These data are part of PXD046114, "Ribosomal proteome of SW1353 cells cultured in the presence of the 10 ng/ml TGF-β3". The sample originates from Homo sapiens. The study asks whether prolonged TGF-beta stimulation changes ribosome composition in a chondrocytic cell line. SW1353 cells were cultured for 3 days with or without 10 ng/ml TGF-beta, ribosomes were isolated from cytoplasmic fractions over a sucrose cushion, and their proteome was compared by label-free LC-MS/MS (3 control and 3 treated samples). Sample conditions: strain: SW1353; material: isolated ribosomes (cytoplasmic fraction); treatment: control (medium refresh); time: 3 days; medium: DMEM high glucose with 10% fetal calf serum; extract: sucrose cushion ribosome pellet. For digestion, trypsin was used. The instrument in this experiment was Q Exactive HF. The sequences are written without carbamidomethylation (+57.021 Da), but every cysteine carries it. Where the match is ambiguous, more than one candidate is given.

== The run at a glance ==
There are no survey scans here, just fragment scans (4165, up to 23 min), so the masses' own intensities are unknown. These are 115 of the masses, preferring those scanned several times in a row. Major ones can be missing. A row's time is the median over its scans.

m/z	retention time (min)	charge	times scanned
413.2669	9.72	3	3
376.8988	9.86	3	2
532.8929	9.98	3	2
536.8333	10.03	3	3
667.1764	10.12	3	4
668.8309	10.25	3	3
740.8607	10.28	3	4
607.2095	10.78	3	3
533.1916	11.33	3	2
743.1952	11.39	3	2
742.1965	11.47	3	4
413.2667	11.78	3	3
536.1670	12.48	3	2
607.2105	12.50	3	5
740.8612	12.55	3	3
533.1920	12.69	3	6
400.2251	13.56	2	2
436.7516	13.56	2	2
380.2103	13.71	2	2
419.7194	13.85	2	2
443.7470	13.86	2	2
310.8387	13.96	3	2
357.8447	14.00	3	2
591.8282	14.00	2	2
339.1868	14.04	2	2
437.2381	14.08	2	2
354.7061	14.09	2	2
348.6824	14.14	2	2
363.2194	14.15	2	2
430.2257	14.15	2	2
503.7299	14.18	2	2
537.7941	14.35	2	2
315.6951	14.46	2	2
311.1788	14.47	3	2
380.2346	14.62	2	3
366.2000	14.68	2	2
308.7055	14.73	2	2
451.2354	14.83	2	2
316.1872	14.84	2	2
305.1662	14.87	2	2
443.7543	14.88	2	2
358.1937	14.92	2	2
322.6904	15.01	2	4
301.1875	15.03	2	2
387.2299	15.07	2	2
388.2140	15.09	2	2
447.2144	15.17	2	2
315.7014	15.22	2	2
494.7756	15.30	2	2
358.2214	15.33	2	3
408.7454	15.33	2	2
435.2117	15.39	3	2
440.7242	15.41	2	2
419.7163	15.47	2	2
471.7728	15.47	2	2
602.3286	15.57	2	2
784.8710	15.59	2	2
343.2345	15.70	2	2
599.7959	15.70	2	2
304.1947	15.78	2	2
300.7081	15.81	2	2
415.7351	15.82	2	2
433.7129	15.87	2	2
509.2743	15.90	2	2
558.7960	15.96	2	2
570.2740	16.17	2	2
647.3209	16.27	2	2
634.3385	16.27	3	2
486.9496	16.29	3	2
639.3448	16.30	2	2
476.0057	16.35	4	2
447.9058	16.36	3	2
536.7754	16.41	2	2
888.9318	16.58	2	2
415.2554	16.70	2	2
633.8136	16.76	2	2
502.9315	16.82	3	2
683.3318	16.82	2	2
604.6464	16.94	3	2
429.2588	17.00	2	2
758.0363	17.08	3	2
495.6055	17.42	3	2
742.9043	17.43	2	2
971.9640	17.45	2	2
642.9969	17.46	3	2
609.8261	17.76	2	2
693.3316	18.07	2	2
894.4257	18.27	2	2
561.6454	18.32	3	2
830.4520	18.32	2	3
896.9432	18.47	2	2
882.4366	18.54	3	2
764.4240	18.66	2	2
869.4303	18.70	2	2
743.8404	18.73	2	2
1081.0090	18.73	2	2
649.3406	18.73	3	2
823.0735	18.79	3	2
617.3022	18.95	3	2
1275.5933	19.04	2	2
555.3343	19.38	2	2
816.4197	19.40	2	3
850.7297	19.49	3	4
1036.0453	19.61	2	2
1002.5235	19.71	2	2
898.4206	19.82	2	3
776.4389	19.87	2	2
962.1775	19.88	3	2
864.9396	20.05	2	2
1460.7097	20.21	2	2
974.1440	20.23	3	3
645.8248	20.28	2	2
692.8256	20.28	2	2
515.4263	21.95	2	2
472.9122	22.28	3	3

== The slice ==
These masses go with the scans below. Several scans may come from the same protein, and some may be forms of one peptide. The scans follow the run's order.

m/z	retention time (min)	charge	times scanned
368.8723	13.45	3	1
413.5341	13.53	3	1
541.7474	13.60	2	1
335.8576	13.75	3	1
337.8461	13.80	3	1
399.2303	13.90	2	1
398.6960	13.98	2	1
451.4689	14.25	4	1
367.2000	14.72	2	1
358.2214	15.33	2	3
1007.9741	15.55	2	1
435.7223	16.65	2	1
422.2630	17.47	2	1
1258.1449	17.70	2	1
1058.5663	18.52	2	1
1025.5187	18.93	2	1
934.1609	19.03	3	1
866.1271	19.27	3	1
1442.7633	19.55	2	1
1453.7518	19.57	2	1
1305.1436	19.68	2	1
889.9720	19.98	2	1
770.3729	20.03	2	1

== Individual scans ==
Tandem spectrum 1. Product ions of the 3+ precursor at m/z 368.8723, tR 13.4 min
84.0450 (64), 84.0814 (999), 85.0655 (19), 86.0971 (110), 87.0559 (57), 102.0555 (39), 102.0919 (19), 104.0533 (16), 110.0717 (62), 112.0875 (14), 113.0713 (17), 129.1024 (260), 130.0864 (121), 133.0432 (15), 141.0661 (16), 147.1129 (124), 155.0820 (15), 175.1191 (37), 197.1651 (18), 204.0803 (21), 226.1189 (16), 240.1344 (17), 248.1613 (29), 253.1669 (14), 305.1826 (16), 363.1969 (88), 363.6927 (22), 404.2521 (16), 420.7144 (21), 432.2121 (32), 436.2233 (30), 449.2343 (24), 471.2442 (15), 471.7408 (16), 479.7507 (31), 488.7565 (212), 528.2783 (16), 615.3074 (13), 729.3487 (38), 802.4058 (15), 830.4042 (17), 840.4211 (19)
Fragment annotation: imm(E-H2O) at 84.05, imm(K-NH3) at 84.08, imm(L/I) at 86.10, imm(N) at 87.06, imm(E) at 102.06, imm(R-NH3) at 112.09, y(1)-H2O at 129.10, y(1)-NH3 at 130.09, y(1) at 147.11, y(2) at 248.16, prec-NH3^3 at 363.20, b(6)-NH3^2 at 363.69, b(7)-NH3^2 at 420.71, y(7)^2 at 432.21, y(4) at 449.23, b(8)^2 at 479.75, y(8)^2 at 488.76, internal-IREE at 528.28, b(7)-NH3 at 840.42
Assignment: KIREESNTK
Confidence in the match: 0.99
From: Vigilin (HDLBP, Q00341)

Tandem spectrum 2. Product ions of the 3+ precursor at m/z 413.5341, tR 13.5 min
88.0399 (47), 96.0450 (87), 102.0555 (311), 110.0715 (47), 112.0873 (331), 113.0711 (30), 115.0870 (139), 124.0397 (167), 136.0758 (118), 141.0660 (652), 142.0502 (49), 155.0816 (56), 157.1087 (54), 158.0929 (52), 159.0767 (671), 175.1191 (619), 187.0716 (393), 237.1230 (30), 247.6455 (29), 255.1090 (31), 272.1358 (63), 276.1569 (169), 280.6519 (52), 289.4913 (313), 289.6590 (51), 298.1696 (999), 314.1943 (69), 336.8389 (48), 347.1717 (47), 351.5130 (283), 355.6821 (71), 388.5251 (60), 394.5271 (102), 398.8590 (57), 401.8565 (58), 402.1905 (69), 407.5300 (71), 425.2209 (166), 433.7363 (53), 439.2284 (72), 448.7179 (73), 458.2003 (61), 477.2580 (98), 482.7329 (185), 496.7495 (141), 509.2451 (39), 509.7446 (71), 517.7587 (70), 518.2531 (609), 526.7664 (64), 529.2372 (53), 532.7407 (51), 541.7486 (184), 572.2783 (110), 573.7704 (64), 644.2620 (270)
Fragment annotation: imm(D) at 88.04, imm(E) at 102.06, imm(R-NH3) at 112.09, imm(Y) at 136.08, y(1)-H2O at 157.11, y(1)-NH3 at 158.09, a(2) at 159.08, y(1) at 175.12, b(2) at 187.07, y(3)^2 at 247.65, internal-DR at 272.14, y(4)-NH3^2 at 289.66, y(4)^2 at 298.17, y(2)-NH3 at 314.19, y(5)-NH3^2 at 347.17, y(8)^3 at 351.51, y(5)^2 at 355.68, y(9)^3 at 394.53, prec-H2O^3 at 407.53, y(6)-NH3^2 at 425.22, y(6)^2 at 433.74, internal-ADRD at 458.20, y(3)-NH3 at 477.26, y(7)-NH3^2 at 482.73, y(8)-H2O^2 at 517.76, y(8)-NH3^2 at 518.25, y(8)^2 at 526.77, b(5) at 529.24, b(9)^2 at 532.74, b(6) at 644.26
Assignment: GEADRDTYRR
Confidence in the match: 0.99
From: Small ribosomal subunit protein eS10 (RPS10, P46783)

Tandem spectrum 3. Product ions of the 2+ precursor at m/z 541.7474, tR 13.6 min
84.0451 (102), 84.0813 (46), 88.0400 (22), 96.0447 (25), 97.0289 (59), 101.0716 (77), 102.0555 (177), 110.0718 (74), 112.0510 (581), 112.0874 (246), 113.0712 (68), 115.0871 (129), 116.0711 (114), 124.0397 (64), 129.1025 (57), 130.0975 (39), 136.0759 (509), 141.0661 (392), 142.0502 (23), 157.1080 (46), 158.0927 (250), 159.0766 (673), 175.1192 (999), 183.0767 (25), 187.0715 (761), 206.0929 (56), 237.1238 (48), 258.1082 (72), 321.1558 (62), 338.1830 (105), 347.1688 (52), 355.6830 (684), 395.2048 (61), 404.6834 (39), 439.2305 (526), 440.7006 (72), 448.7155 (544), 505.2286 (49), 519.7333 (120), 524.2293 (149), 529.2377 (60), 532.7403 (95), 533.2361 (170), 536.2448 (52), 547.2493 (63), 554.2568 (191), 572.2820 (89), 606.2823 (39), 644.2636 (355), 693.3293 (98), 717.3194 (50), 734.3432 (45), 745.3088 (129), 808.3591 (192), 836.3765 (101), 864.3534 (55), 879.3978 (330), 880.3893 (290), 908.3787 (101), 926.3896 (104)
Relative to scan 2, this peptide measures about 156.10 Da lighter. Recurring here: that scan's b(2), b(5), b(6) and y(1). Shifted by that mass, divided by the ion's charge: that scan's y(6)^2 to 355.68 (y(5)^2 here), y(8)^2 to 448.72 (y(7)^2 here).
Fragment annotation: imm(E-H2O) at 84.05, imm(D) at 88.04, imm(E) at 102.06, imm(R-NH3) at 112.09, imm(Y) at 136.08, y(1)-H2O at 157.11, y(1)-NH3 at 158.09, a(2) at 159.08, y(1) at 175.12, b(2) at 187.07, b(3) at 258.11, y(2)-NH3 at 321.16, y(2) at 338.18, y(5)-NH3^2 at 347.17, y(5)^2 at 355.68, y(6)-NH3^2 at 404.68, y(3) at 439.23, y(7)^2 at 448.72, b(5) at 529.24, prec-H2O^2 at 532.74, prec-NH3^2 at 533.24, y(4)-H2O at 536.24, y(4) at 554.26, b(6) at 644.26, y(5)-NH3 at 693.33, a(7) at 717.32, b(7) at 745.31, y(6)-NH3 at 808.36, y(7)-NH3 at 879.40, b(8) at 908.38
Assignment: GEADRDTYR
Confidence in the match: 0.99
From: Small ribosomal subunit protein eS10 (RPS10, P46783)

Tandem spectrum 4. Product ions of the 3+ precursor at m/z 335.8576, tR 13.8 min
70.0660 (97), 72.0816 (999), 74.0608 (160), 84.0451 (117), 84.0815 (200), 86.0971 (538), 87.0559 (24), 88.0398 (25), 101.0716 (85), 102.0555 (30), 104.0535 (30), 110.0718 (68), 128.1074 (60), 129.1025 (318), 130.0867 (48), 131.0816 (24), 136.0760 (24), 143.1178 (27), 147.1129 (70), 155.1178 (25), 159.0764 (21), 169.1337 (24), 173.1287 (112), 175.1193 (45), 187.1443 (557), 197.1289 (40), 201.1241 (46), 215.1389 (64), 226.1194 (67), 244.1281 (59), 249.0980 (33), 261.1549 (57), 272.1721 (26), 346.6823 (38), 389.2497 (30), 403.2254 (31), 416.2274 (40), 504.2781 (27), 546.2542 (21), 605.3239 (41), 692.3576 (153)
Fragment annotation: imm(V) at 72.08, y(1)^2 at 74.06, imm(K-NH3) at 84.08, imm(L/I) at 86.10, imm(N) at 87.06, imm(D) at 88.04, y(1)-H2O at 129.10, y(1)-NH3 at 130.09, y(2)^2 at 131.08, y(1) at 147.11, a(2) at 173.13, internal-TL-CO at 187.14, internal-TL-H2O at 197.13, b(2) at 201.12, internal-TL at 215.14, y(2)-NH3 at 244.13, y(2) at 261.15, y(6)^2 at 346.68, y(3) at 389.25, y(7)^2 at 403.23, y(4) at 504.28, y(5) at 605.32, y(6) at 692.36
Assignment: VTLSTDKNK
Confidence in the match: 0.99
From: Isoleucine--tRNA ligase, cytoplasmic (IARS1, P41252)

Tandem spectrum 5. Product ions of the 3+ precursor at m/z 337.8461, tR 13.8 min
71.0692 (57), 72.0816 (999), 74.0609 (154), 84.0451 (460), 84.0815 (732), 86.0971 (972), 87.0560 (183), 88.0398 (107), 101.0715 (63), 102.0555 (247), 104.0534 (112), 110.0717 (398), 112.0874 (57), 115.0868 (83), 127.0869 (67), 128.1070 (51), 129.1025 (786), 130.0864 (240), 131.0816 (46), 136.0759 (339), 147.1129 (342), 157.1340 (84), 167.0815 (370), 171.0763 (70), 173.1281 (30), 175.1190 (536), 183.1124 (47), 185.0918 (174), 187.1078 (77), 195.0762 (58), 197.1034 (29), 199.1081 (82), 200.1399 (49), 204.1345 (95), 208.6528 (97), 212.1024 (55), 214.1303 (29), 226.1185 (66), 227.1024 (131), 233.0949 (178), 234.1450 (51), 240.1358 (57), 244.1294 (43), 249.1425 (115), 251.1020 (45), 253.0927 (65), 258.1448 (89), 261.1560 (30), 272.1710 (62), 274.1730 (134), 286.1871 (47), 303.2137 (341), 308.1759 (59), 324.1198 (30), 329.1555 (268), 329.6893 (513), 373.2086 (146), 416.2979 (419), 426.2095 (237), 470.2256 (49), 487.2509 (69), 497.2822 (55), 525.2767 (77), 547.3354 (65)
Fragment annotation: imm(V) at 72.08, y(1)^2 at 74.06, imm(E-H2O) at 84.05, imm(K-NH3) at 84.08, imm(N) at 87.06, imm(D) at 88.04, imm(E) at 102.06, imm(R-NH3) at 112.09, y(1)-H2O at 129.10, y(1)-NH3 at 130.09, y(1) at 147.11, y(3)^2 at 187.11, b(2)-NH3 at 197.10, b(2) at 214.13, y(4)^2 at 244.13, y(2)-H2O at 258.14, b(3) at 329.16, y(3) at 373.21, b(4) at 426.21, y(4)-NH3 at 470.23, y(4) at 487.25, a(5) at 497.28, b(5) at 525.28
Assignment: GRDPVNPEK
Confidence in the match: 0.99
From: Multifunctional procollagen lysine hydroxylase and glycosyltransferase LH3 (PLOD3, O60568)

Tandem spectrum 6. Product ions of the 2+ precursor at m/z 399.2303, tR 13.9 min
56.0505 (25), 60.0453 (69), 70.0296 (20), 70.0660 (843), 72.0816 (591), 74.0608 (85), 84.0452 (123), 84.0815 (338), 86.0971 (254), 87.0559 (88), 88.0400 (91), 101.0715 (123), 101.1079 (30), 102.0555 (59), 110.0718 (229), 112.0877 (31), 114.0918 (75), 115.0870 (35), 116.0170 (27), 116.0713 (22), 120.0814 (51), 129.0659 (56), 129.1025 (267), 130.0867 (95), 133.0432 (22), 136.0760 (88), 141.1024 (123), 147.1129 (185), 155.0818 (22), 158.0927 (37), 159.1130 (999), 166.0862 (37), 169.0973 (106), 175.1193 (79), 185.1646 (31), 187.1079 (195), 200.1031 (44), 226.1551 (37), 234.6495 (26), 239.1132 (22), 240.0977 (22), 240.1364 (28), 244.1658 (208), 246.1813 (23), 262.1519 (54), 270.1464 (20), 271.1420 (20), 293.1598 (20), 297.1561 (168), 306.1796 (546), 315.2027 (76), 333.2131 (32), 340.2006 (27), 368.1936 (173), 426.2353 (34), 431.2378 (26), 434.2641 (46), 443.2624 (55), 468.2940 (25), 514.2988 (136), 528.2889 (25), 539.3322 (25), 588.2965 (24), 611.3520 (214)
Fragment annotation: a(1) at 60.05, imm(P) at 70.07, imm(V) at 72.08, imm(Q-NH3) at 84.05, imm(K-NH3) at 84.08, imm(Q) at 101.07, imm(K) at 101.11, y(1)-H2O at 129.10, y(1)-NH3 at 130.09, y(1) at 147.11, a(2) at 159.11, b(2)-H2O at 169.10, b(2) at 187.11, internal-AQ at 200.10, y(2)-H2O at 226.16, y(2) at 244.17, internal-AQA at 271.14, internal-PAQ at 297.16, y(6)^2 at 306.18, y(3) at 315.20, internal-PAQA at 368.19, y(4)-NH3 at 426.24, y(4) at 443.26, y(5) at 514.30, y(6) at 611.35
Assignment: SVPAQAPK
Confidence in the match: 0.99
From: Large ribosomal subunit protein eL29 (RPL29, P47914)

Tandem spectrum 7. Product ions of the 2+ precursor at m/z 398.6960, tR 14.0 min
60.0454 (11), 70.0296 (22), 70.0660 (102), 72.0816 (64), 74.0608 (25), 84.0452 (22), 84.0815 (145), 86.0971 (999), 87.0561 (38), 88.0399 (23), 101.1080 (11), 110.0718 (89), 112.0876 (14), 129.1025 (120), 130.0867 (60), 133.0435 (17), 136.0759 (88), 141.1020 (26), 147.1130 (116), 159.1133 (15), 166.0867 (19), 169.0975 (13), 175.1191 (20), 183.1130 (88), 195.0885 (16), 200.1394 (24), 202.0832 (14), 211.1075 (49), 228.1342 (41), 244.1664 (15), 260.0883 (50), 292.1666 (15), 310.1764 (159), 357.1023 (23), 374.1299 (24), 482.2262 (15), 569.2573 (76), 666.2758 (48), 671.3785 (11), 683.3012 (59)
Fragment annotation: imm(S) at 60.05, imm(K-NH3) at 84.08, imm(L/I) at 86.10, imm(N) at 87.06, imm(D) at 88.04, imm(K) at 101.11, y(1)-H2O at 129.10, y(1)-NH3 at 130.09, imm(Y) at 136.08, y(1) at 147.11, a(2) at 200.14, internal-NS at 202.08, b(2)-NH3 at 211.11, b(2) at 228.13, internal-SGD at 260.09, y(2)-H2O at 292.17, y(2) at 310.18, internal-NSGD at 374.13, y(4) at 482.23, y(5) at 569.26, y(6)-NH3 at 666.28, y(6) at 683.30
Assignment: LNSGDYK
Confidence in the match: 0.99
From: Staphylococcal nuclease domain-containing protein 1 (SND1, Q7KZF4)

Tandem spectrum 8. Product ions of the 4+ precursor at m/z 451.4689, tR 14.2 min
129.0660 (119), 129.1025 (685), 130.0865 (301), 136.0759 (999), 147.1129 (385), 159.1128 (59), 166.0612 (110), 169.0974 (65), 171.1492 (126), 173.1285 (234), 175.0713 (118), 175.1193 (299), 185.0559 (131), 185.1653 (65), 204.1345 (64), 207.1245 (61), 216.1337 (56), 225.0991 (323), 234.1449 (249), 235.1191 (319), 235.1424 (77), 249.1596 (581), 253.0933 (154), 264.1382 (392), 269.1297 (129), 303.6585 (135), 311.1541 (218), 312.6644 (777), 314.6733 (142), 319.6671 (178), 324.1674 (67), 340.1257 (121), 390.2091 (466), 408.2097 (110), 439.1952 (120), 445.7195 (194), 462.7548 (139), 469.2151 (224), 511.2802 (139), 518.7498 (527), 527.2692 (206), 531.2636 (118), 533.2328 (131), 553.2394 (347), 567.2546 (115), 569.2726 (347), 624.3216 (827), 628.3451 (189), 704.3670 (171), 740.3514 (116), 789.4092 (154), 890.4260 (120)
Fragment annotation: y(1)-H2O at 129.10, y(1)-NH3 at 130.09, y(1) at 147.11, a(2) at 159.11, b(2)-H2O at 169.10, y(2)-H2O at 216.13, y(2) at 234.14, y(5)^2 at 269.13, b(3) at 324.17, internal-SHD at 340.13, y(4) at 408.21, b(4) at 439.20, y(8)^2 at 469.22, y(9)^2 at 518.75, b(5) at 553.24, y(10)^2 at 569.27, y(13)^2 at 740.35
Assignment: VSHDNLTVERDESSSK
Confidence in the match: 0.99
From: E3 ubiquitin-protein ligase Midline-1 (MID1, O15344)

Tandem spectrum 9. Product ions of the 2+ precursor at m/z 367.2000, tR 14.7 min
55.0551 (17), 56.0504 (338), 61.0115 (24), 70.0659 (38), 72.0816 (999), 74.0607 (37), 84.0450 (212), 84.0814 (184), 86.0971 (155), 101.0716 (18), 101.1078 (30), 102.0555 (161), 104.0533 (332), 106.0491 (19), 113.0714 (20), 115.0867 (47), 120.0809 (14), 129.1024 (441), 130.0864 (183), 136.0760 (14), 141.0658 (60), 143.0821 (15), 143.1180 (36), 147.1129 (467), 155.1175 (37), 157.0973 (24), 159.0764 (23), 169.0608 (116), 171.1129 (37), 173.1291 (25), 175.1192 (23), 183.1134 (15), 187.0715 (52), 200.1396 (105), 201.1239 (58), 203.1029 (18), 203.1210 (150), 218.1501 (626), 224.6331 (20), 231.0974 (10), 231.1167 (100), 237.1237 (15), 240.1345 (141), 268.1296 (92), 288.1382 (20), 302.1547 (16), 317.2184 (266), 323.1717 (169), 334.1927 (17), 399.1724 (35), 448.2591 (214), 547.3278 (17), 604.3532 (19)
Fragment annotation: imm(V) at 72.08, imm(E-H2O) at 84.05, imm(K-NH3) at 84.08, imm(K) at 101.11, a(1) at 102.06, imm(M) at 104.05, y(1)-H2O at 129.10, y(1)-NH3 at 130.09, internal-VA-CO at 143.12, y(1) at 147.11, internal-GV at 157.10, a(2) at 159.08, b(2)-H2O at 169.06, internal-VA at 171.11, b(2) at 187.07, y(2)-H2O at 200.14, y(2)-NH3 at 201.12, internal-VM-CO at 203.12, y(2) at 218.15, y(4)^2 at 224.63, internal-VM at 231.12, b(3)-H2O at 268.13, internal-GVM at 288.14, internal-MVA at 302.15, y(3) at 317.22, b(4)-H2O at 399.17, y(4) at 448.26, y(5) at 547.33, y(6) at 604.35
Assignment: EGVMVAK
Confidence in the match: 0.99
From: Small ribosomal subunit protein eS10 (RPS10, P46783) (or a close relative)

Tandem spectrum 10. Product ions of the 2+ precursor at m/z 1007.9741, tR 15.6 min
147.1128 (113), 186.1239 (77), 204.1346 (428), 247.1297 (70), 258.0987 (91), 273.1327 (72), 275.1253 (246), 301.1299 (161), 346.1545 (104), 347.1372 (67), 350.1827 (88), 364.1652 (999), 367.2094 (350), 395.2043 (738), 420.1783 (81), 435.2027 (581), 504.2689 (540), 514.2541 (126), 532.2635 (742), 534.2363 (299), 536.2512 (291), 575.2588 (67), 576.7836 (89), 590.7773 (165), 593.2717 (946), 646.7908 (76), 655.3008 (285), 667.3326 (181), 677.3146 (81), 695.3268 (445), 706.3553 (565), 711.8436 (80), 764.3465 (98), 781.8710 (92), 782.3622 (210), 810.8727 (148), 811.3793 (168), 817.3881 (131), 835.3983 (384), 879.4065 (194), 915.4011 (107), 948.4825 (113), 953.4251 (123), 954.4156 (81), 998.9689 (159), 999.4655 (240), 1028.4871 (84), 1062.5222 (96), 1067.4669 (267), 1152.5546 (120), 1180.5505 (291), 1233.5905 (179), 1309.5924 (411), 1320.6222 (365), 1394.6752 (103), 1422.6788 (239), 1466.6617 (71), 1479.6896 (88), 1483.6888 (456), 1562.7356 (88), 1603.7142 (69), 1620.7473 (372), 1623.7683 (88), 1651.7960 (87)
Fragment annotation: y(1) at 147.11, y(2)-H2O at 186.12, y(2) at 204.13, internal-HH-CO at 247.13, internal-HY-CO at 273.13, internal-HH at 275.13, internal-HY at 301.13, y(3)-H2O at 346.15, y(3)-NH3 at 347.14, y(3) at 364.17, a(4) at 367.21, b(4) at 395.20, y(4) at 435.20, a(5) at 504.27, b(5)-H2O at 514.25, b(5) at 532.26, b(10)^2 at 534.24, y(5) at 536.25, y(6)-H2O at 575.26, b(11)^2 at 590.78, y(6) at 593.27, b(12)-NH3^2 at 646.79, b(12)^2 at 655.30, a(6) at 667.33, b(6)-H2O at 677.31, b(6) at 695.33, y(7) at 706.36, b(13)^2 at 711.84, b(7)-H2O at 764.35, b(15)-H2O^2 at 781.87, b(7) at 782.36, y(15)^2 at 810.87, y(15)^2 iso1 at 811.38, y(8)-H2O at 817.39, y(8) at 835.40, y(16)^2 at 879.41, y(9) at 948.48, b(9) at 953.43, prec-H2O^2 at 998.97, prec-NH3^2 at 999.47, y(10) at 1062.52, b(10) at 1067.47, a(11) at 1152.55, b(11) at 1180.55, y(12) at 1233.59, b(12) at 1309.59, y(13) at 1320.62, a(13) at 1394.68, b(13) at 1422.68, y(14)-NH3 at 1466.66, b(14) at 1479.69, y(14) at 1483.69, b(15)-H2O at 1562.74, y(15)-NH3 at 1603.71, y(15) at 1620.75, b(16) at 1651.80
Assignment: TGVHHYSGNNIELGTACGK
Confidence in the match: 0.99
From: Large ribosomal subunit protein eL30 (RPL30, P62888)

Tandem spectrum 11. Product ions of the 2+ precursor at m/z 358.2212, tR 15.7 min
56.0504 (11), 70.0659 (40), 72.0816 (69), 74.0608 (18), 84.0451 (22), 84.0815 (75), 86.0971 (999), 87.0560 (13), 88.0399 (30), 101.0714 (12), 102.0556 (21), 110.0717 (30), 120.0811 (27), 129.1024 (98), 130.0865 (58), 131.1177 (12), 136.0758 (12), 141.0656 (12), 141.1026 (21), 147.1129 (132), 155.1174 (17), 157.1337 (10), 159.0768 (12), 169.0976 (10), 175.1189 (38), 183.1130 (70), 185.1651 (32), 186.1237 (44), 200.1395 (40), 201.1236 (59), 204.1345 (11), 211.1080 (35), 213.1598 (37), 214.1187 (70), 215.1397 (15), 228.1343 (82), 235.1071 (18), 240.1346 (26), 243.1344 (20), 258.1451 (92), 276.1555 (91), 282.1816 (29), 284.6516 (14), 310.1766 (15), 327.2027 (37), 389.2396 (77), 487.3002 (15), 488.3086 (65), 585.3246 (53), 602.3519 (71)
Fragment annotation: imm(V) at 72.08, imm(E-H2O) at 84.05, imm(K-NH3) at 84.08, imm(L/I) at 86.10, imm(E) at 102.06, y(1)-H2O at 129.10, y(1)-NH3 at 130.09, y(1) at 147.11, a(2) at 185.17, b(2) at 213.16, internal-LE-CO at 215.14, internal-IGG at 228.13, internal-LE at 243.13, y(2)-H2O at 258.15, y(2) at 276.16, b(4) at 327.20, y(3) at 389.24
Assignment: VIGGLEK
Confidence in the match: 0.45
From: Mitochondrial inner membrane m-AAA protease component AFG3L2 (AFG3L2, Q9Y4W6), if the peptide is right

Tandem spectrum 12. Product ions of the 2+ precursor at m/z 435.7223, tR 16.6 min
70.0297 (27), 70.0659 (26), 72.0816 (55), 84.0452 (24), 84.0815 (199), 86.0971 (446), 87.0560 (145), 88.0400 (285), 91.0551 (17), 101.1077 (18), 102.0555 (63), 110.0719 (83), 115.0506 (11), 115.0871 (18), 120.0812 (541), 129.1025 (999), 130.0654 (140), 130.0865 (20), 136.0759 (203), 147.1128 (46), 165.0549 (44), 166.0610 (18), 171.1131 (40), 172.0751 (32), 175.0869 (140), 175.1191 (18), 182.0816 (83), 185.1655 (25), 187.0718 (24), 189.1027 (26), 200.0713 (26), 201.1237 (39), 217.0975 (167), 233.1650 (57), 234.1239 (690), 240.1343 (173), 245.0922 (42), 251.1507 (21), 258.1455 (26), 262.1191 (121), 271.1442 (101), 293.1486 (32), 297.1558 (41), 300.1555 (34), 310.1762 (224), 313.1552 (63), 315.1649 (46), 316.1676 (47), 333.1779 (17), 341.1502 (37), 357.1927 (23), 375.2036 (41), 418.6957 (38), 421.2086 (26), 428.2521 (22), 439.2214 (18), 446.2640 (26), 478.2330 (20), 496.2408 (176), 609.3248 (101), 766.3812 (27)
Fragment annotation: imm(E-H2O) at 84.05, imm(K-NH3) at 84.08, imm(L/I) at 86.10, a(1) at 87.06, imm(K) at 101.11, imm(E) at 102.06, imm(F) at 120.08, imm(Y) at 136.08, internal-LG at 171.11, y(1) at 182.08, internal-GE at 187.07, a(2) at 234.12, internal-EK-H2O at 240.13, b(2)-NH3 at 245.09, internal-EK at 258.15, b(2) at 262.12, y(2)-NH3 at 293.15, internal-GEK-H2O at 297.16, internal-LGE at 300.16, y(2) at 310.18, internal-GEK at 315.16, b(3)-H2O at 357.19, b(3) at 375.20, y(3)-H2O at 421.21, internal-LGEK at 428.25, y(3) at 439.22, y(4)-H2O at 478.23, y(4) at 496.24, y(5) at 609.32
Assignment: NFLGEKY
Confidence in the match: 0.99
From: Large ribosomal subunit protein uL6 (RPL9, P32969)

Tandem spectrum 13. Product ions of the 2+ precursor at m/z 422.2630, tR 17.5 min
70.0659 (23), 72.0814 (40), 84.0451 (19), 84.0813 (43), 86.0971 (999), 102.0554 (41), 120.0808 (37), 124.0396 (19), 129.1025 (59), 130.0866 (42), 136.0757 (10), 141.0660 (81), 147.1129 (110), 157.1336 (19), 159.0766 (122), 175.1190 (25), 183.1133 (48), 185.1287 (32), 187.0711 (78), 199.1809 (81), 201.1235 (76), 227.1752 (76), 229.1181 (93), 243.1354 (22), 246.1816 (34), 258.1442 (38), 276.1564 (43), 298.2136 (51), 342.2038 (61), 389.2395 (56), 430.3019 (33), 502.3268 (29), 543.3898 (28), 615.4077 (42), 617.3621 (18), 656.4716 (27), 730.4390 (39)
Fragment annotation: imm(E-H2O) at 84.05, imm(K-NH3) at 84.08, imm(L/I) at 86.10, imm(E) at 102.06, y(1)-H2O at 129.10, y(1)-NH3 at 130.09, y(1) at 147.11, internal-IL-CO at 199.18, a(2) at 201.12, internal-IL at 227.18, b(2) at 229.12, internal-IE at 243.14, y(2)-H2O at 258.14, y(2) at 276.16, b(3) at 342.20, y(3) at 389.24, y(4) at 502.33, y(5) at 615.41, y(6) at 730.44
Assignment: IDILIEK
Confidence in the match: 0.25
Close rivals: LDIILEK (confidence 0.25); LDLLLEK (confidence 0.25); EVILLEK (confidence 0.20)
From: CDK5 regulatory subunit-associated protein 3 (CDK5RAP3, Q96JB5) (or a close relative), if the peptide is right

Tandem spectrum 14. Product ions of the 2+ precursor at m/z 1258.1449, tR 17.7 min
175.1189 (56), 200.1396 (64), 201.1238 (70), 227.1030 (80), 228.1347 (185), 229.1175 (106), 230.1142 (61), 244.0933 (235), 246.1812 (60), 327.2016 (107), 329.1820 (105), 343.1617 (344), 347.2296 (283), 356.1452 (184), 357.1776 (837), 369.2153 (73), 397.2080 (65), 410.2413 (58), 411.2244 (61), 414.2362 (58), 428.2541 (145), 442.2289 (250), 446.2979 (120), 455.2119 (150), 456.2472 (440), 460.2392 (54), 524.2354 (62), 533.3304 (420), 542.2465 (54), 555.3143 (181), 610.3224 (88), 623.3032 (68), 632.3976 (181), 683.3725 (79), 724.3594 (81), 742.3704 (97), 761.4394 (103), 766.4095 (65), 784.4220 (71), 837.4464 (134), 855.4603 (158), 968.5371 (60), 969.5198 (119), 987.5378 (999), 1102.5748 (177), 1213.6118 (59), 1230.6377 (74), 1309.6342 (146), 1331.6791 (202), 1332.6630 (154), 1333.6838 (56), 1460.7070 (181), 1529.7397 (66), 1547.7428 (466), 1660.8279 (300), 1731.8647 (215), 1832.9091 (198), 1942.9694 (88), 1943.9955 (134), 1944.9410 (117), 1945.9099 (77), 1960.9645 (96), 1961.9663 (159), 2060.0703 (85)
Fragment annotation: internal-QV-CO at 200.14, a(2) at 201.12, internal-PE at 227.10, internal-QV at 228.13, b(2) at 229.12, internal-QT at 230.11, internal-DQ at 244.09, y(2) at 246.18, internal-QVV at 327.20, a(3) at 329.18, internal-DQV at 343.16, y(3) at 347.23, internal-PEE at 356.15, b(3) at 357.18, internal-QTAL at 414.24, a(4) at 428.25, internal-DQVV at 442.23, y(4) at 446.30, internal-PEEV at 455.21, b(4) at 456.25, y(5) at 533.33, internal-PEEVS at 542.25, b(5) at 555.31, y(6) at 632.40, b(6) at 683.37, y(7) at 761.44, b(7)-H2O at 766.41, b(7) at 784.42, b(8)-H2O at 837.45, b(8) at 855.46, b(9) at 968.54, y(9)-H2O at 969.52, y(9) at 987.54, y(10) at 1102.57, y(12) at 1331.68, y(13) at 1460.71, y(14)-H2O at 1529.74, y(14) at 1547.74, y(15) at 1660.83, y(16) at 1731.86, y(17) at 1832.91, y(18)-H2O at 1942.97, y(18) at 1960.96, y(18) iso1 at 1961.97
Assignment: IDQVVQTALSETQDPEEVSVTVK
Confidence in the match: 0.99
From: Clathrin heavy chain 1 (CLTC, Q00610)

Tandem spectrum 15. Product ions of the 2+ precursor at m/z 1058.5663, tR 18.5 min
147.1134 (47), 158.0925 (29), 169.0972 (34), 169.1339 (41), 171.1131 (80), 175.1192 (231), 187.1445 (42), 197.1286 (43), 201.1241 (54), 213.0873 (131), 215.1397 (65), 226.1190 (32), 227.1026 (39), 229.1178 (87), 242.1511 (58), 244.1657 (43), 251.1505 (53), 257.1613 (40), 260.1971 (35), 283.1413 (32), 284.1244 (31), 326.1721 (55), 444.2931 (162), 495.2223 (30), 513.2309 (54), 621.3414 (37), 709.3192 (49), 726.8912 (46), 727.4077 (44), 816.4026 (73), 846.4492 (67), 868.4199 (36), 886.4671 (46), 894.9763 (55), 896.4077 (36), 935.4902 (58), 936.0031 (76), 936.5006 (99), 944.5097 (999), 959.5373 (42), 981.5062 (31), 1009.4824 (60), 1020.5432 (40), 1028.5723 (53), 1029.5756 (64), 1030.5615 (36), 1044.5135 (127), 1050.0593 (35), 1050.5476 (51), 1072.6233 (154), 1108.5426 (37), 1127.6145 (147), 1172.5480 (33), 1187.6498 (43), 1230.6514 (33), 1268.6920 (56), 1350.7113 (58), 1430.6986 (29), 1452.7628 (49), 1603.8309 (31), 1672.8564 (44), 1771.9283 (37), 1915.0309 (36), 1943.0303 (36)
Fragment annotation: y(1)-NH3 at 158.09, internal-PA at 169.10, internal-VP-CO at 169.13, internal-GL at 171.11, y(1) at 175.12, internal-VP at 197.13, a(2) at 201.12, b(2) at 229.12, y(2)-NH3 at 257.16, internal-PAN at 283.14, y(4) at 444.29, y(7) at 846.45, y(15)-NH3^2 at 886.47, y(15)^2 at 894.98, y(16)-NH3^2 at 936.00, y(16)-NH3^2 iso1 at 936.50, y(16)^2 at 944.51, y(8) at 959.54, b(9) at 1044.51, prec-NH3^2 at 1050.06, y(9) at 1072.62, y(10) at 1187.65, y(11) at 1350.71, b(12) at 1430.70, y(13)-NH3 at 1603.83, b(14) at 1672.86, y(15)-NH3 at 1771.93
Assignment: IDVPANRYDLLCLEGLVR
Confidence in the match: 0.99
From: Phenylalanine--tRNA ligase beta subunit (FARSB, Q9NSD9)

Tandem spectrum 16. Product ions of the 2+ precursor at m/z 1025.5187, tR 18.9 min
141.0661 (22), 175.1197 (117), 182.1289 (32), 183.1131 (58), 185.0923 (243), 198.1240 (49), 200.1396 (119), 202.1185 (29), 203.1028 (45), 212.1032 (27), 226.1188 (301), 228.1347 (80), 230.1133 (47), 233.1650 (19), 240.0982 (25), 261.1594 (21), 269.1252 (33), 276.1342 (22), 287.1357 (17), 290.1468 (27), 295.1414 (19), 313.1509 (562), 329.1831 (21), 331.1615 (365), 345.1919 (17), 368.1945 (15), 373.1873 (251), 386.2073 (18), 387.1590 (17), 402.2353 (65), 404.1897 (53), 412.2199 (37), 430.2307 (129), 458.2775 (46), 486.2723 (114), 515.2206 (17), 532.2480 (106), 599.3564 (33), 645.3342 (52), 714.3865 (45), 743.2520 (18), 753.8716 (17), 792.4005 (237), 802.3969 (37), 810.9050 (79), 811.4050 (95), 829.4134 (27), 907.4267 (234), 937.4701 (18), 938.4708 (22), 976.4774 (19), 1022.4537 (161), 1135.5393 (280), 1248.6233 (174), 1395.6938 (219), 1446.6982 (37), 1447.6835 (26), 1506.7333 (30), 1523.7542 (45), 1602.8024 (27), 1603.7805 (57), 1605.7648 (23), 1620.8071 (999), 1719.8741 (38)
Fragment annotation: y(1) at 175.12, b(2)-H2O at 185.09, internal-PQ-CO at 198.12, internal-QV-CO at 200.14, internal-TQ-CO at 202.12, b(2) at 203.10, internal-TQ-H2O at 212.10, internal-PQ at 226.12, internal-QV at 228.13, internal-TQ at 230.11, internal-FI-CO at 233.17, internal-FI at 261.16, internal-QF at 276.13, y(2) at 290.15, b(3)-H2O at 313.15, internal-TQV at 329.18, b(3) at 331.16, internal-PQF at 373.19, y(3)-NH3 at 387.16, a(4) at 402.24, y(3) at 404.19, b(4)-H2O at 412.22, b(4) at 430.23, internal-PQFI at 486.27, y(4)-NH3 at 515.22, y(4) at 532.25, internal-PQFIL at 599.36, y(5) at 645.33, internal-PQFILD at 714.39, y(12)-NH3^2 at 753.87, y(6) at 792.40, y(13)^2 at 810.91, y(13)^2 iso1 at 811.41, y(7) at 907.43, y(8) at 1022.45, y(9) at 1135.54, y(10) at 1248.62, y(11) at 1395.69, y(12)-NH3 at 1506.73, y(12) at 1523.75, y(13)-H2O at 1602.80, y(13)-NH3 at 1603.78, y(13) at 1620.81, y(14) at 1719.87
Assignment: TTQVPQFILDDFIQNDR
Confidence in the match: 0.99
From: ATP-dependent RNA helicase A (DHX9, Q08211)

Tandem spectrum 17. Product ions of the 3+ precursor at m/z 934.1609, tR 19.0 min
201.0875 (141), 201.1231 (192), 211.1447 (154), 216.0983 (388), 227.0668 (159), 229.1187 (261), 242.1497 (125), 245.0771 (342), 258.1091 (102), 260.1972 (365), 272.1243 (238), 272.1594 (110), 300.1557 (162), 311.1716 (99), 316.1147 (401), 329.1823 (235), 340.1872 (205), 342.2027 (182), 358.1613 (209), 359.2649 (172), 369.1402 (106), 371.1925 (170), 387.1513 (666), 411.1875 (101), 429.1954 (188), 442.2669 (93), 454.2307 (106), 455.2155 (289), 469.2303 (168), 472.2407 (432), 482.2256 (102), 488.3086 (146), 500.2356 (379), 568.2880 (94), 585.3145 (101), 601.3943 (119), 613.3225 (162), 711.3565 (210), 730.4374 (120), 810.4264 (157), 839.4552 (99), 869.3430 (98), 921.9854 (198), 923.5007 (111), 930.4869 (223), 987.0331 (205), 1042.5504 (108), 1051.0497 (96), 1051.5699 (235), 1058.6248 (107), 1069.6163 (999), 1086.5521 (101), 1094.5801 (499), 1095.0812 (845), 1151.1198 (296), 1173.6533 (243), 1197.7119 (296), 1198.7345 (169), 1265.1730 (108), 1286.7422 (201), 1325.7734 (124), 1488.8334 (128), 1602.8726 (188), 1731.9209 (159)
Fragment annotation: internal-AE at 201.09, internal-LS at 201.12, internal-PL at 211.14, internal-SQ at 216.10, internal-ED-H2O at 227.07, internal-DL at 229.12, internal-QI at 242.15, internal-ED at 245.08, internal-QE at 258.11, y(2) at 260.20, b(3) at 272.12, internal-LSQ-H2O at 311.17, internal-AED at 316.11, internal-LSQ at 329.18, internal-PLE at 340.19, internal-DLL at 342.20, internal-EDL at 358.16, y(3) at 359.26, b(4)-H2O at 369.14, internal-IQE at 371.19, b(4) at 387.15, internal-AEDL at 429.20, internal-LLSQ at 442.27, internal-PLEE at 469.23, a(5) at 472.24, b(5)-H2O at 482.23, y(4) at 488.31, b(5) at 500.24, y(5) at 601.39, b(6) at 613.32, internal-PLEELE at 711.36, y(6) at 730.44, y(15)-NH3^2 at 921.99, y(15)^2 at 930.49, y(16)^2 at 987.03, y(17)-NH3^2 at 1042.55, y(9) at 1069.62, y(18)^2 at 1094.58, y(18)^2 iso1 at 1095.08, y(19)^2 at 1151.12, y(10) at 1197.71, y(21)^2 at 1265.17, y(11) at 1325.77, y(12) at 1488.83, y(13) at 1602.87, y(14) at 1731.92
Assignment: AAEDLLSQIQENYQKPLEELEVLK
Confidence in the match: 0.99
From: Laminin subunit alpha-1 (LAMA1, P25391)

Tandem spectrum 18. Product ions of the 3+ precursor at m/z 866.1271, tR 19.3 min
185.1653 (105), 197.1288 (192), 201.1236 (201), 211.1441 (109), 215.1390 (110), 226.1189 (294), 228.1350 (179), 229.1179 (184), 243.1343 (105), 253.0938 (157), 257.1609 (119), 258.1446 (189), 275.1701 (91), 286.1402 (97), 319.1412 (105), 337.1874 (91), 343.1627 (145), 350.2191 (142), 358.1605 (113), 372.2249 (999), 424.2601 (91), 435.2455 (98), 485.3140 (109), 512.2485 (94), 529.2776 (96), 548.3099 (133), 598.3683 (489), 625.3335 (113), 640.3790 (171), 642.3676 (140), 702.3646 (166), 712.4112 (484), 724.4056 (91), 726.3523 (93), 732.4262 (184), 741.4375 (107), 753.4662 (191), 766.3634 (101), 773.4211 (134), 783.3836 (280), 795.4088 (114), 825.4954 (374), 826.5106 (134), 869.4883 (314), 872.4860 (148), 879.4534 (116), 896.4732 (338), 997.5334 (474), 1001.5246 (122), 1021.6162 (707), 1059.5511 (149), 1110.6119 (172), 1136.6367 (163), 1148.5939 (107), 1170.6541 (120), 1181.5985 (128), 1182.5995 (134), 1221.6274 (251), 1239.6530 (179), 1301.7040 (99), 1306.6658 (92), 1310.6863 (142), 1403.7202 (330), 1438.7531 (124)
Fragment annotation: y(2)-H2O at 257.16, y(2)-NH3 at 258.14, y(2) at 275.17, internal-IED at 358.16, y(3) at 372.22, y(4) at 485.31, b(5) at 640.38, b(6) at 753.47, b(8) at 997.53, y(9) at 1059.55, b(9) at 1110.61, b(10)-H2O at 1221.63, b(10) at 1239.65, b(11) at 1310.69, b(12) at 1438.75
Assignment: RIQEIIEDLEAQVTLECAIPQK
Confidence in the match: 0.99
From: Vigilin (HDLBP, Q00341)

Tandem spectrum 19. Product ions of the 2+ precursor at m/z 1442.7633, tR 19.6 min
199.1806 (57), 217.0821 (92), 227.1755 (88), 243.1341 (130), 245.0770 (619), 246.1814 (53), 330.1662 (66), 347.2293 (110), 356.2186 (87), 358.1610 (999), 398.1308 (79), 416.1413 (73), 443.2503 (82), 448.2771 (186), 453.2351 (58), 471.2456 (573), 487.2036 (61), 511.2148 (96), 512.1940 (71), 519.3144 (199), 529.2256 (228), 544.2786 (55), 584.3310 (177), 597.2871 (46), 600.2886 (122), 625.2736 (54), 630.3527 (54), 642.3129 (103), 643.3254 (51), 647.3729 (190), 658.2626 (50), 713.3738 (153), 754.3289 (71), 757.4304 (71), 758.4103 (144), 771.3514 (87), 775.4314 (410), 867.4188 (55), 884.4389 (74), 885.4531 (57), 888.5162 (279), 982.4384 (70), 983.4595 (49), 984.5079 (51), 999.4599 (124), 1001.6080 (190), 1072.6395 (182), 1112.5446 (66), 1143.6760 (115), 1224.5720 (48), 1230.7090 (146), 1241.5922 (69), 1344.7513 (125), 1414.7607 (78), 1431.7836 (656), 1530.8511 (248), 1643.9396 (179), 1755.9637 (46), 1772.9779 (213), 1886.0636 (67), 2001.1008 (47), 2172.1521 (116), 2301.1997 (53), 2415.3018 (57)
Fragment annotation: internal-LI-CO at 199.18, a(2) at 217.08, internal-LI at 227.18, internal-EL at 243.13, b(2) at 245.08, y(2) at 246.18, a(3) at 330.17, y(3) at 347.23, internal-ELI at 356.22, b(3) at 358.16, internal-EGND at 416.14, a(4) at 443.25, y(4) at 448.28, b(4)-H2O at 453.24, b(4) at 471.25, y(5) at 519.31, b(5) at 584.33, y(6)-NH3 at 630.35, y(6) at 647.37, b(6) at 713.37, y(7)-NH3 at 758.41, y(7) at 775.43, b(8)-NH3 at 867.42, b(8) at 884.44, y(8) at 888.52, b(9)-NH3 at 982.44, b(9) at 999.46, y(9) at 1001.61, y(10) at 1072.64, b(10) at 1112.54, y(11) at 1143.68, b(11)-NH3 at 1224.57, y(12) at 1230.71, b(11) at 1241.59, y(13) at 1344.75, y(14)-NH3 at 1414.76, y(14) at 1431.78, y(15) at 1530.85, y(16) at 1643.94, y(17)-NH3 at 1755.96, y(17) at 1772.98, y(18) at 1886.06, y(19) at 2001.10, y(21) at 2172.15, y(22) at 2301.20
Assignment: DELILEGNDIELVSNSAALIQQATTVK
Confidence in the match: 0.99
From: Large ribosomal subunit protein uL6 (RPL9, P32969)

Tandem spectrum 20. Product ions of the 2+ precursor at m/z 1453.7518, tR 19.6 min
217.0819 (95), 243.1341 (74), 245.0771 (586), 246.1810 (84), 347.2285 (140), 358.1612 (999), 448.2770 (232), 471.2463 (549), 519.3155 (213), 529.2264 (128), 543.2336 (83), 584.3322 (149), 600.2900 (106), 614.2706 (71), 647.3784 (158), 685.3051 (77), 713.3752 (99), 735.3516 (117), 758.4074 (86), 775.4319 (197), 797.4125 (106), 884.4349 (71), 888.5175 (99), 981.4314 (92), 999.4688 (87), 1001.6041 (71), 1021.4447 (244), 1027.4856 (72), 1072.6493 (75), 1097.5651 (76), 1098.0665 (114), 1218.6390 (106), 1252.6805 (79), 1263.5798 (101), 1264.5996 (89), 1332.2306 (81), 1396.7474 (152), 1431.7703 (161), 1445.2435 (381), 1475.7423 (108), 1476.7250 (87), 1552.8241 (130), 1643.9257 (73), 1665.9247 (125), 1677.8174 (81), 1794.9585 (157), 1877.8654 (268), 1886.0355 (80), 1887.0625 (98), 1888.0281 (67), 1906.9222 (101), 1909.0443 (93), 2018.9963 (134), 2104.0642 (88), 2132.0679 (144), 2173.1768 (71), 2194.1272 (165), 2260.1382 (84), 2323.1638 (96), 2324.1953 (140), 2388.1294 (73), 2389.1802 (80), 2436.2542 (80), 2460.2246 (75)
Compared with scan 19, this peptide measures about 21.98 Da heavier. Recurring here: scan 19's y(6), y(7), y(8), y(9), y(10), y(14), y(16) and y(18). Moved by the same mass: scan 19's b(9) to 1021.44, b(11) to 1263.58, y(21) to 2194.13, y(22) to 2323.16.
Fragment annotation: a(2) at 217.08, internal-EL at 243.13, b(2) at 245.08, y(2) at 246.18, y(3) at 347.23, b(3) at 358.16, y(4) at 448.28, b(4) at 471.25, y(5) at 519.32, b(5) at 584.33, y(6) at 647.38, b(6) at 713.38, y(7)-NH3 at 758.41, y(7) at 775.43, b(8) at 884.43, y(8) at 888.52, y(9) at 1001.60, b(9) at 1021.44, y(10) at 1072.65, y(21)^2 at 1097.57, y(21)^2 iso1 at 1098.07, y(23)^2 at 1218.64, b(11) at 1263.58, y(14) at 1431.77, prec-NH3^2 at 1445.24, b(13) at 1475.74, y(16) at 1643.93, y(18) at 1886.04, b(19) at 2019.00, b(20) at 2132.07, y(21) at 2194.13, b(21) at 2260.14, y(22) at 2323.16, y(23) at 2436.25
Assignment: DELILEGNDIELVSNSAALIQQATTVK with a sodium ion in place of a proton (+21.982 Da); the site is not settled
Confidence in the match: 0.90
From: Large ribosomal subunit protein uL6 (RPL9, P32969)

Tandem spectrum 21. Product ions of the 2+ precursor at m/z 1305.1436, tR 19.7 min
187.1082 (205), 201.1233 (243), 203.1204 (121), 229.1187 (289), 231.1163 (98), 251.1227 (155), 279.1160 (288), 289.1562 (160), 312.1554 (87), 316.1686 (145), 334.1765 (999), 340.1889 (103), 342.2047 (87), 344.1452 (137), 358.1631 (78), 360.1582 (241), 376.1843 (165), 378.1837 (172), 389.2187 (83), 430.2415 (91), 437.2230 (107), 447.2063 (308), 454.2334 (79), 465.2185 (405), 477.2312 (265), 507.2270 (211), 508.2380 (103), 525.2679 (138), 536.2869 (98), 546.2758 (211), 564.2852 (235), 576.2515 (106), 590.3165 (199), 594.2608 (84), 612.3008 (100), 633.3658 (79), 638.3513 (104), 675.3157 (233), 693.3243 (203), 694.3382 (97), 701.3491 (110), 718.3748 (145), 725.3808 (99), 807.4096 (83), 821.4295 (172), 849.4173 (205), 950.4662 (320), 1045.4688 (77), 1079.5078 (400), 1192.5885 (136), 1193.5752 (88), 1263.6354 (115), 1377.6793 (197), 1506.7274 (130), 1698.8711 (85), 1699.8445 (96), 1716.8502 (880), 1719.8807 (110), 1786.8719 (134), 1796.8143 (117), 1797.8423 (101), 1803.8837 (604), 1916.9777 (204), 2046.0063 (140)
Fragment annotation: b(2) at 187.11, internal-IS at 201.12, internal-MV-CO at 203.12, internal-VE at 229.12, internal-MV at 231.12, internal-FM-CO at 251.12, internal-FM at 279.12, b(3)-H2O at 316.17, b(3) at 334.18, internal-PLE at 340.19, internal-VEI at 342.20, internal-MVE at 360.16, y(3) at 376.18, internal-VFM at 378.18, a(4) at 437.22, b(4)-H2O at 447.21, internal-PLEN at 454.23, b(4) at 465.22, y(4) at 477.23, internal-FMVE at 507.23, internal-PLENA at 525.27, b(5)-H2O at 546.28, b(5) at 564.29, y(5) at 590.32, internal-PLENAI at 638.35, b(6)-H2O at 675.32, b(6) at 693.32, y(6)-NH3 at 701.35, y(6) at 718.37, y(7) at 849.42, y(8) at 950.47, y(9) at 1079.51, y(10) at 1192.59, y(11) at 1263.64, y(12) at 1377.68, y(13) at 1506.73, y(15) at 1716.85, y(16)-NH3 at 1786.87, y(16) at 1803.88, y(17) at 1916.98, y(18) at 2046.01
Assignment: SVFMVEISPLENAIETMQLTNDK
Confidence in the match: 0.99
From: Dedicator of cytokinesis protein 1 (DOCK1, Q14185)

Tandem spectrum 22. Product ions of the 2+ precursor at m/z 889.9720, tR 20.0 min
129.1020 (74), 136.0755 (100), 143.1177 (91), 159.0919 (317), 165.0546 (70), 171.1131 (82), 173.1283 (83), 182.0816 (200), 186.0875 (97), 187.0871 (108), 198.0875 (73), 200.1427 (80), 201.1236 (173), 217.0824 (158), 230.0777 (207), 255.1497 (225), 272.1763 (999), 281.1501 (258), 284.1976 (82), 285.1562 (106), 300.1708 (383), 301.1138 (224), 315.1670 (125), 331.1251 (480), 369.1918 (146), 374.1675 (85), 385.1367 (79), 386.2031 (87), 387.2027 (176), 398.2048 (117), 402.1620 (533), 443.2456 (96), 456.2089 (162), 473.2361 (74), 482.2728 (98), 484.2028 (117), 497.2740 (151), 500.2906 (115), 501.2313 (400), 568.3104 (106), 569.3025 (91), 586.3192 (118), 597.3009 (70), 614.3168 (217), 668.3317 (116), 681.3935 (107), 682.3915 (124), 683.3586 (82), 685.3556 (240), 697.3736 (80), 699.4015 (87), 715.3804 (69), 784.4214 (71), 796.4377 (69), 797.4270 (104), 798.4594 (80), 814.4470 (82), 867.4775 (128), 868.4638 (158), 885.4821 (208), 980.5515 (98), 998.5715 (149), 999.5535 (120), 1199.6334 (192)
Fragment annotation: imm(Y) at 136.08, imm(W) at 159.09, y(1) at 182.08, a(2) at 272.18, y(2) at 281.15, internal-VAL at 284.20, internal-NAV at 285.16, b(2) at 300.17, internal-DNA at 301.11, internal-SLN at 315.17, internal-TDN at 331.13, b(3)-H2O at 369.19, internal-NTVA at 386.20, b(3) at 387.20, internal-TDNA at 402.16, b(4)-H2O at 482.27, b(4) at 500.29, b(5)-NH3 at 597.30, b(6)-H2O at 697.37, b(6) at 715.38, b(7)-H2O at 796.44, b(7)-NH3 at 797.43, b(7) at 814.45, b(8)-H2O at 867.48, b(8)-NH3 at 868.46, b(8) at 885.48, b(9)-H2O at 980.55, b(9) at 998.57
Assignment: WISLNTVALVTDNAVY
Confidence in the match: 0.99
From: Clathrin heavy chain 1 (CLTC, Q00610)

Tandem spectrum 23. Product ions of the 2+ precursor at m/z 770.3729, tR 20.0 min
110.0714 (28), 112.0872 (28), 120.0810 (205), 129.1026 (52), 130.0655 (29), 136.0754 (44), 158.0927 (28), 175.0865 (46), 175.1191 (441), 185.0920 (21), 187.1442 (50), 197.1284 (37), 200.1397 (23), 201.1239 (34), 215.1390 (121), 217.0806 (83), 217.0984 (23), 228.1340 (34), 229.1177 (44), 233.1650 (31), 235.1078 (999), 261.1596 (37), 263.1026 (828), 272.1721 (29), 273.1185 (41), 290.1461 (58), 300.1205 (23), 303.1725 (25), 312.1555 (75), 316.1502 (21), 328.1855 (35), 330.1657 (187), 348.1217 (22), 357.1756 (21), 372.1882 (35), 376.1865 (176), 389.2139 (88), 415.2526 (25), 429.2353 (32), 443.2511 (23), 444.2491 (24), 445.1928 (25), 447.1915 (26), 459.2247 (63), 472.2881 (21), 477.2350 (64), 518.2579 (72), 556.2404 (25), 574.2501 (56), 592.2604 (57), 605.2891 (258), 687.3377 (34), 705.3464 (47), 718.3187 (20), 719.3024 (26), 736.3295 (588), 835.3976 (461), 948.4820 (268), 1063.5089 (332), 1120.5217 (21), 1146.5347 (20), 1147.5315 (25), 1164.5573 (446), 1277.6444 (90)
Fragment annotation: imm(R-NH3) at 112.09, imm(F) at 120.08, y(1)-NH3 at 158.09, y(1) at 175.12, internal-LT-CO at 187.14, internal-LT-H2O at 197.13, internal-DL-CO at 201.12, internal-LT at 215.14, internal-TD at 217.08, internal-DL at 229.12, internal-FL-CO at 233.17, a(2) at 235.11, internal-FL at 261.16, b(2) at 263.10, y(2)-NH3 at 273.12, y(2) at 290.15, internal-LTD-H2O at 312.16, internal-SEV at 316.15, internal-DLV at 328.19, internal-LTD at 330.17, internal-MSE at 348.12, y(3)-NH3 at 372.19, b(3) at 376.19, y(3) at 389.21, internal-TDLV at 429.24, internal-LTDL at 443.25, internal-VMSE at 447.19, b(4)-H2O at 459.22, b(4) at 477.24, y(4) at 518.26, b(5)-H2O at 574.25, b(5) at 592.26, y(5) at 605.29, b(6)-H2O at 687.34, b(6) at 705.35, y(6)-H2O at 718.32, y(6)-NH3 at 719.30, y(6) at 736.33, y(7) at 835.40, y(8) at 948.48, y(9) at 1063.51, y(10)-NH3 at 1147.53, y(10) at 1164.56, y(11) at 1277.64
Assignment: DFLTDLVMSEVDR
Confidence in the match: 0.99
From: Ras GTPase-activating protein nGAP (RASAL2, Q9UJF2)

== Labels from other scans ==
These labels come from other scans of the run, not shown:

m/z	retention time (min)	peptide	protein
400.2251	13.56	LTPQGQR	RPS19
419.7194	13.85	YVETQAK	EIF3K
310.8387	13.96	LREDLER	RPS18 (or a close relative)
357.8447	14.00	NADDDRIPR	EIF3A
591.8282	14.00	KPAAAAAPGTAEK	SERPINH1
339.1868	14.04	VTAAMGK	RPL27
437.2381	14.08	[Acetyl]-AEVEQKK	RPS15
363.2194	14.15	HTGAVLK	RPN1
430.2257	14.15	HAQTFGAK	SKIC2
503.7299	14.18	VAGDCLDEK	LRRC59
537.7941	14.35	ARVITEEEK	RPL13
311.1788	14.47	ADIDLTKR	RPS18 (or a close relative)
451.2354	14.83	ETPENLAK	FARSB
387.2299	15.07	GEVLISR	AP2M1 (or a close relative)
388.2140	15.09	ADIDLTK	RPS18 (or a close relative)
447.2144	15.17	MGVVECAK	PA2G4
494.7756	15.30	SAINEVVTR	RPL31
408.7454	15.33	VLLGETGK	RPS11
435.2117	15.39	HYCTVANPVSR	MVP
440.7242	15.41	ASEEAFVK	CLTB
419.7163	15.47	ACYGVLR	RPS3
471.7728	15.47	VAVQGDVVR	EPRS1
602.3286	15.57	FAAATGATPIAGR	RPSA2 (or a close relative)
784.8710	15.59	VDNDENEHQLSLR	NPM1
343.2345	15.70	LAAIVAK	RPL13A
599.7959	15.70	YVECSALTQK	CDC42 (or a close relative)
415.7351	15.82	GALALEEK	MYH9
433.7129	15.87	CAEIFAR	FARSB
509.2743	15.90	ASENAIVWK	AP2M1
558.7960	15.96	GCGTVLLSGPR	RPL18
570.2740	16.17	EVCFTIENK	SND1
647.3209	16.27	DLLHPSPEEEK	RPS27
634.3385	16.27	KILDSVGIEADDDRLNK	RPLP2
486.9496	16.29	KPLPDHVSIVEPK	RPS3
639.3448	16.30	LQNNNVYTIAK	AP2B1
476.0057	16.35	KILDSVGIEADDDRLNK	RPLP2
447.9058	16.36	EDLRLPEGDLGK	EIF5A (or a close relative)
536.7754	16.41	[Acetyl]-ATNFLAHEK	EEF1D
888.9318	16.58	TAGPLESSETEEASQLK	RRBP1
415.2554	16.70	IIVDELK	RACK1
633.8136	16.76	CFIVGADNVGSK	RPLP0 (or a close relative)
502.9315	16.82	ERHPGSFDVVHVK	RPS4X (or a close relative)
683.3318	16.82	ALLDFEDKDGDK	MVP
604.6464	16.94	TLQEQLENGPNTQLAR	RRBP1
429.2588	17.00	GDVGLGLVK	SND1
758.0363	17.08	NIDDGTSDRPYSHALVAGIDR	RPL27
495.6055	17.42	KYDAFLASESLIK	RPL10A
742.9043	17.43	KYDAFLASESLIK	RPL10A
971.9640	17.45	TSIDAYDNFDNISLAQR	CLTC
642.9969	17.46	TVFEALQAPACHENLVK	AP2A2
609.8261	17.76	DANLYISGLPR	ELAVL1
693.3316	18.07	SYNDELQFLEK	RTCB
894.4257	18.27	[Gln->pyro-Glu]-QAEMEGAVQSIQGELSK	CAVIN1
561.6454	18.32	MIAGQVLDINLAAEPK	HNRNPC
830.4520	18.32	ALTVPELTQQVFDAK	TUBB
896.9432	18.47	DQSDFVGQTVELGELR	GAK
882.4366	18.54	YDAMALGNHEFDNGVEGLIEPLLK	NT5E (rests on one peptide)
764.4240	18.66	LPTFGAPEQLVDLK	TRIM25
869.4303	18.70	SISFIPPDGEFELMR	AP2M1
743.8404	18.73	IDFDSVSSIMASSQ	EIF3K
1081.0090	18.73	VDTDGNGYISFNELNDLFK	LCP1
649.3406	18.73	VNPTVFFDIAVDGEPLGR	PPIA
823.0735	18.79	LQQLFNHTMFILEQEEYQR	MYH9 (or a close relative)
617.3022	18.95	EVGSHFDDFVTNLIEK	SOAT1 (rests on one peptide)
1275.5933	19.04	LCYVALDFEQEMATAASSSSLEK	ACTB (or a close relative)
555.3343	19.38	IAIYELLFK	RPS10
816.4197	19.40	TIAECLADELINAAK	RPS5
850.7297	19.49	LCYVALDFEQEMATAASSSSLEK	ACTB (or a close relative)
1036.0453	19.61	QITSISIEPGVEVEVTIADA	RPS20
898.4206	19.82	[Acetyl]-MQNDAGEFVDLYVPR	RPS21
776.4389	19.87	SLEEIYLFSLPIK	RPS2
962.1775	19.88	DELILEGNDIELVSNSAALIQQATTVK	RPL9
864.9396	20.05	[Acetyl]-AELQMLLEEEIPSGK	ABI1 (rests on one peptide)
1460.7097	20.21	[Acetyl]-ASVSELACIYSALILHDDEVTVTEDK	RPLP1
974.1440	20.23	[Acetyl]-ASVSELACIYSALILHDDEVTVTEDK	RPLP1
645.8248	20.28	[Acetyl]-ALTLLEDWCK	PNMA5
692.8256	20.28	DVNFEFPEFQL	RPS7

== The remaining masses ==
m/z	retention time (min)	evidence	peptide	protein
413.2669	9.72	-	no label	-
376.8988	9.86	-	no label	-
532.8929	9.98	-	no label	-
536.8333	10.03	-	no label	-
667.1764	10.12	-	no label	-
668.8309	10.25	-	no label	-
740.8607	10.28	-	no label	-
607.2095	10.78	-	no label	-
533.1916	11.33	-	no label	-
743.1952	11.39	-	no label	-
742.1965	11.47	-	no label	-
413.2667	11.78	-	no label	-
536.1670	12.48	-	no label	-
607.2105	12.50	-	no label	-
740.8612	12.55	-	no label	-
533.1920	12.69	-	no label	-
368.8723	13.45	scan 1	KIREESNTK	HDLBP
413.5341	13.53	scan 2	GEADRDTYRR	RPS10
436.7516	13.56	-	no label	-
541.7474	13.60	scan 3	GEADRDTYR	RPS10
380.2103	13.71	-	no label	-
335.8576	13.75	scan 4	VTLSTDKNK	IARS1
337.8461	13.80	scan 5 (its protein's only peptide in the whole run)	GRDPVNPEK	PLOD3 (rests on one peptide)
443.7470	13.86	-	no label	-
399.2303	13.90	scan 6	SVPAQAPK	RPL29
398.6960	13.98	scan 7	LNSGDYK	SND1
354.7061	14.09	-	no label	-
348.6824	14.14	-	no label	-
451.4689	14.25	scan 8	VSHDNLTVERDESSSK	MID1
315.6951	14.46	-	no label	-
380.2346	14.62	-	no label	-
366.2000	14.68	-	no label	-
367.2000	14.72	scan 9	EGVMVAK	RPS10 (or a close relative)
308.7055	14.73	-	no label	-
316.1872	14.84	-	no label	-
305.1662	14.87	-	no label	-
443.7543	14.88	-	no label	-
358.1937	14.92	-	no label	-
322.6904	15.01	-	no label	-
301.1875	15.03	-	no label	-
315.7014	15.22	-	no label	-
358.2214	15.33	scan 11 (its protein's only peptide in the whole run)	VIGGLEK (only a guess)	AFG3L2, if the peptide is right (rests on one peptide)
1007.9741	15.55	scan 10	TGVHHYSGNNIELGTACGK	RPL30
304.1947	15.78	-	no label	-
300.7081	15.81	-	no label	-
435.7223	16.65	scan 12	NFLGEKY	RPL9
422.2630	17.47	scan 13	IDILIEK (only a guess)	CDK5RAP3 (or a close relative), if the peptide is right
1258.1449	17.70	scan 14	IDQVVQTALSETQDPEEVSVTVK	CLTC
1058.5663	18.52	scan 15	IDVPANRYDLLCLEGLVR	FARSB
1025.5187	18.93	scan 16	TTQVPQFILDDFIQNDR	DHX9
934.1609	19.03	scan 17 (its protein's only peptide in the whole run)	AAEDLLSQIQENYQKPLEELEVLK	LAMA1 (rests on one peptide)
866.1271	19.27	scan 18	RIQEIIEDLEAQVTLECAIPQK	HDLBP
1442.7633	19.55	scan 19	DELILEGNDIELVSNSAALIQQATTVK	RPL9
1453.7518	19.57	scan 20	DELILEGNDIELVSNSAALIQQATTVK + a sodium ion in place of a proton (+21.982 Da) (site open)	RPL9
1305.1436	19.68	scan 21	SVFMVEISPLENAIETMQLTNDK	DOCK1
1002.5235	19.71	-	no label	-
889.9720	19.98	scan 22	WISLNTVALVTDNAVY	CLTC
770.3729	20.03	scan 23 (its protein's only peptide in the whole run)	DFLTDLVMSEVDR	RASAL2 (rests on one peptide)
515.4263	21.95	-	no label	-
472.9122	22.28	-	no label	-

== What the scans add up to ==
- Scans 1 and 18: 2 peptides of Vigilin (HDLBP, Q00341). These scans cover residues 606-614 and 862-883 of its 1268 residues.
- Scans 2, 3 and 9: 3 peptides of Small ribosomal subunit protein eS10 (RPS10, P46783). These scans cover residues 18-24 and 120-129 of its 165 residues. 1 of the peptides could also come from a close relative.
- Scans 12, 19 and 20: 2 peptides of Large ribosomal subunit protein uL6 (RPL9, P32969). These scans cover residues 116-122 and 142-168 of its 192 residues.
- Scans 14 and 22: 2 peptides of Clathrin heavy chain 1 (CLTC, Q00610). These scans cover residues 113-128 and 971-993 of its 1675 residues.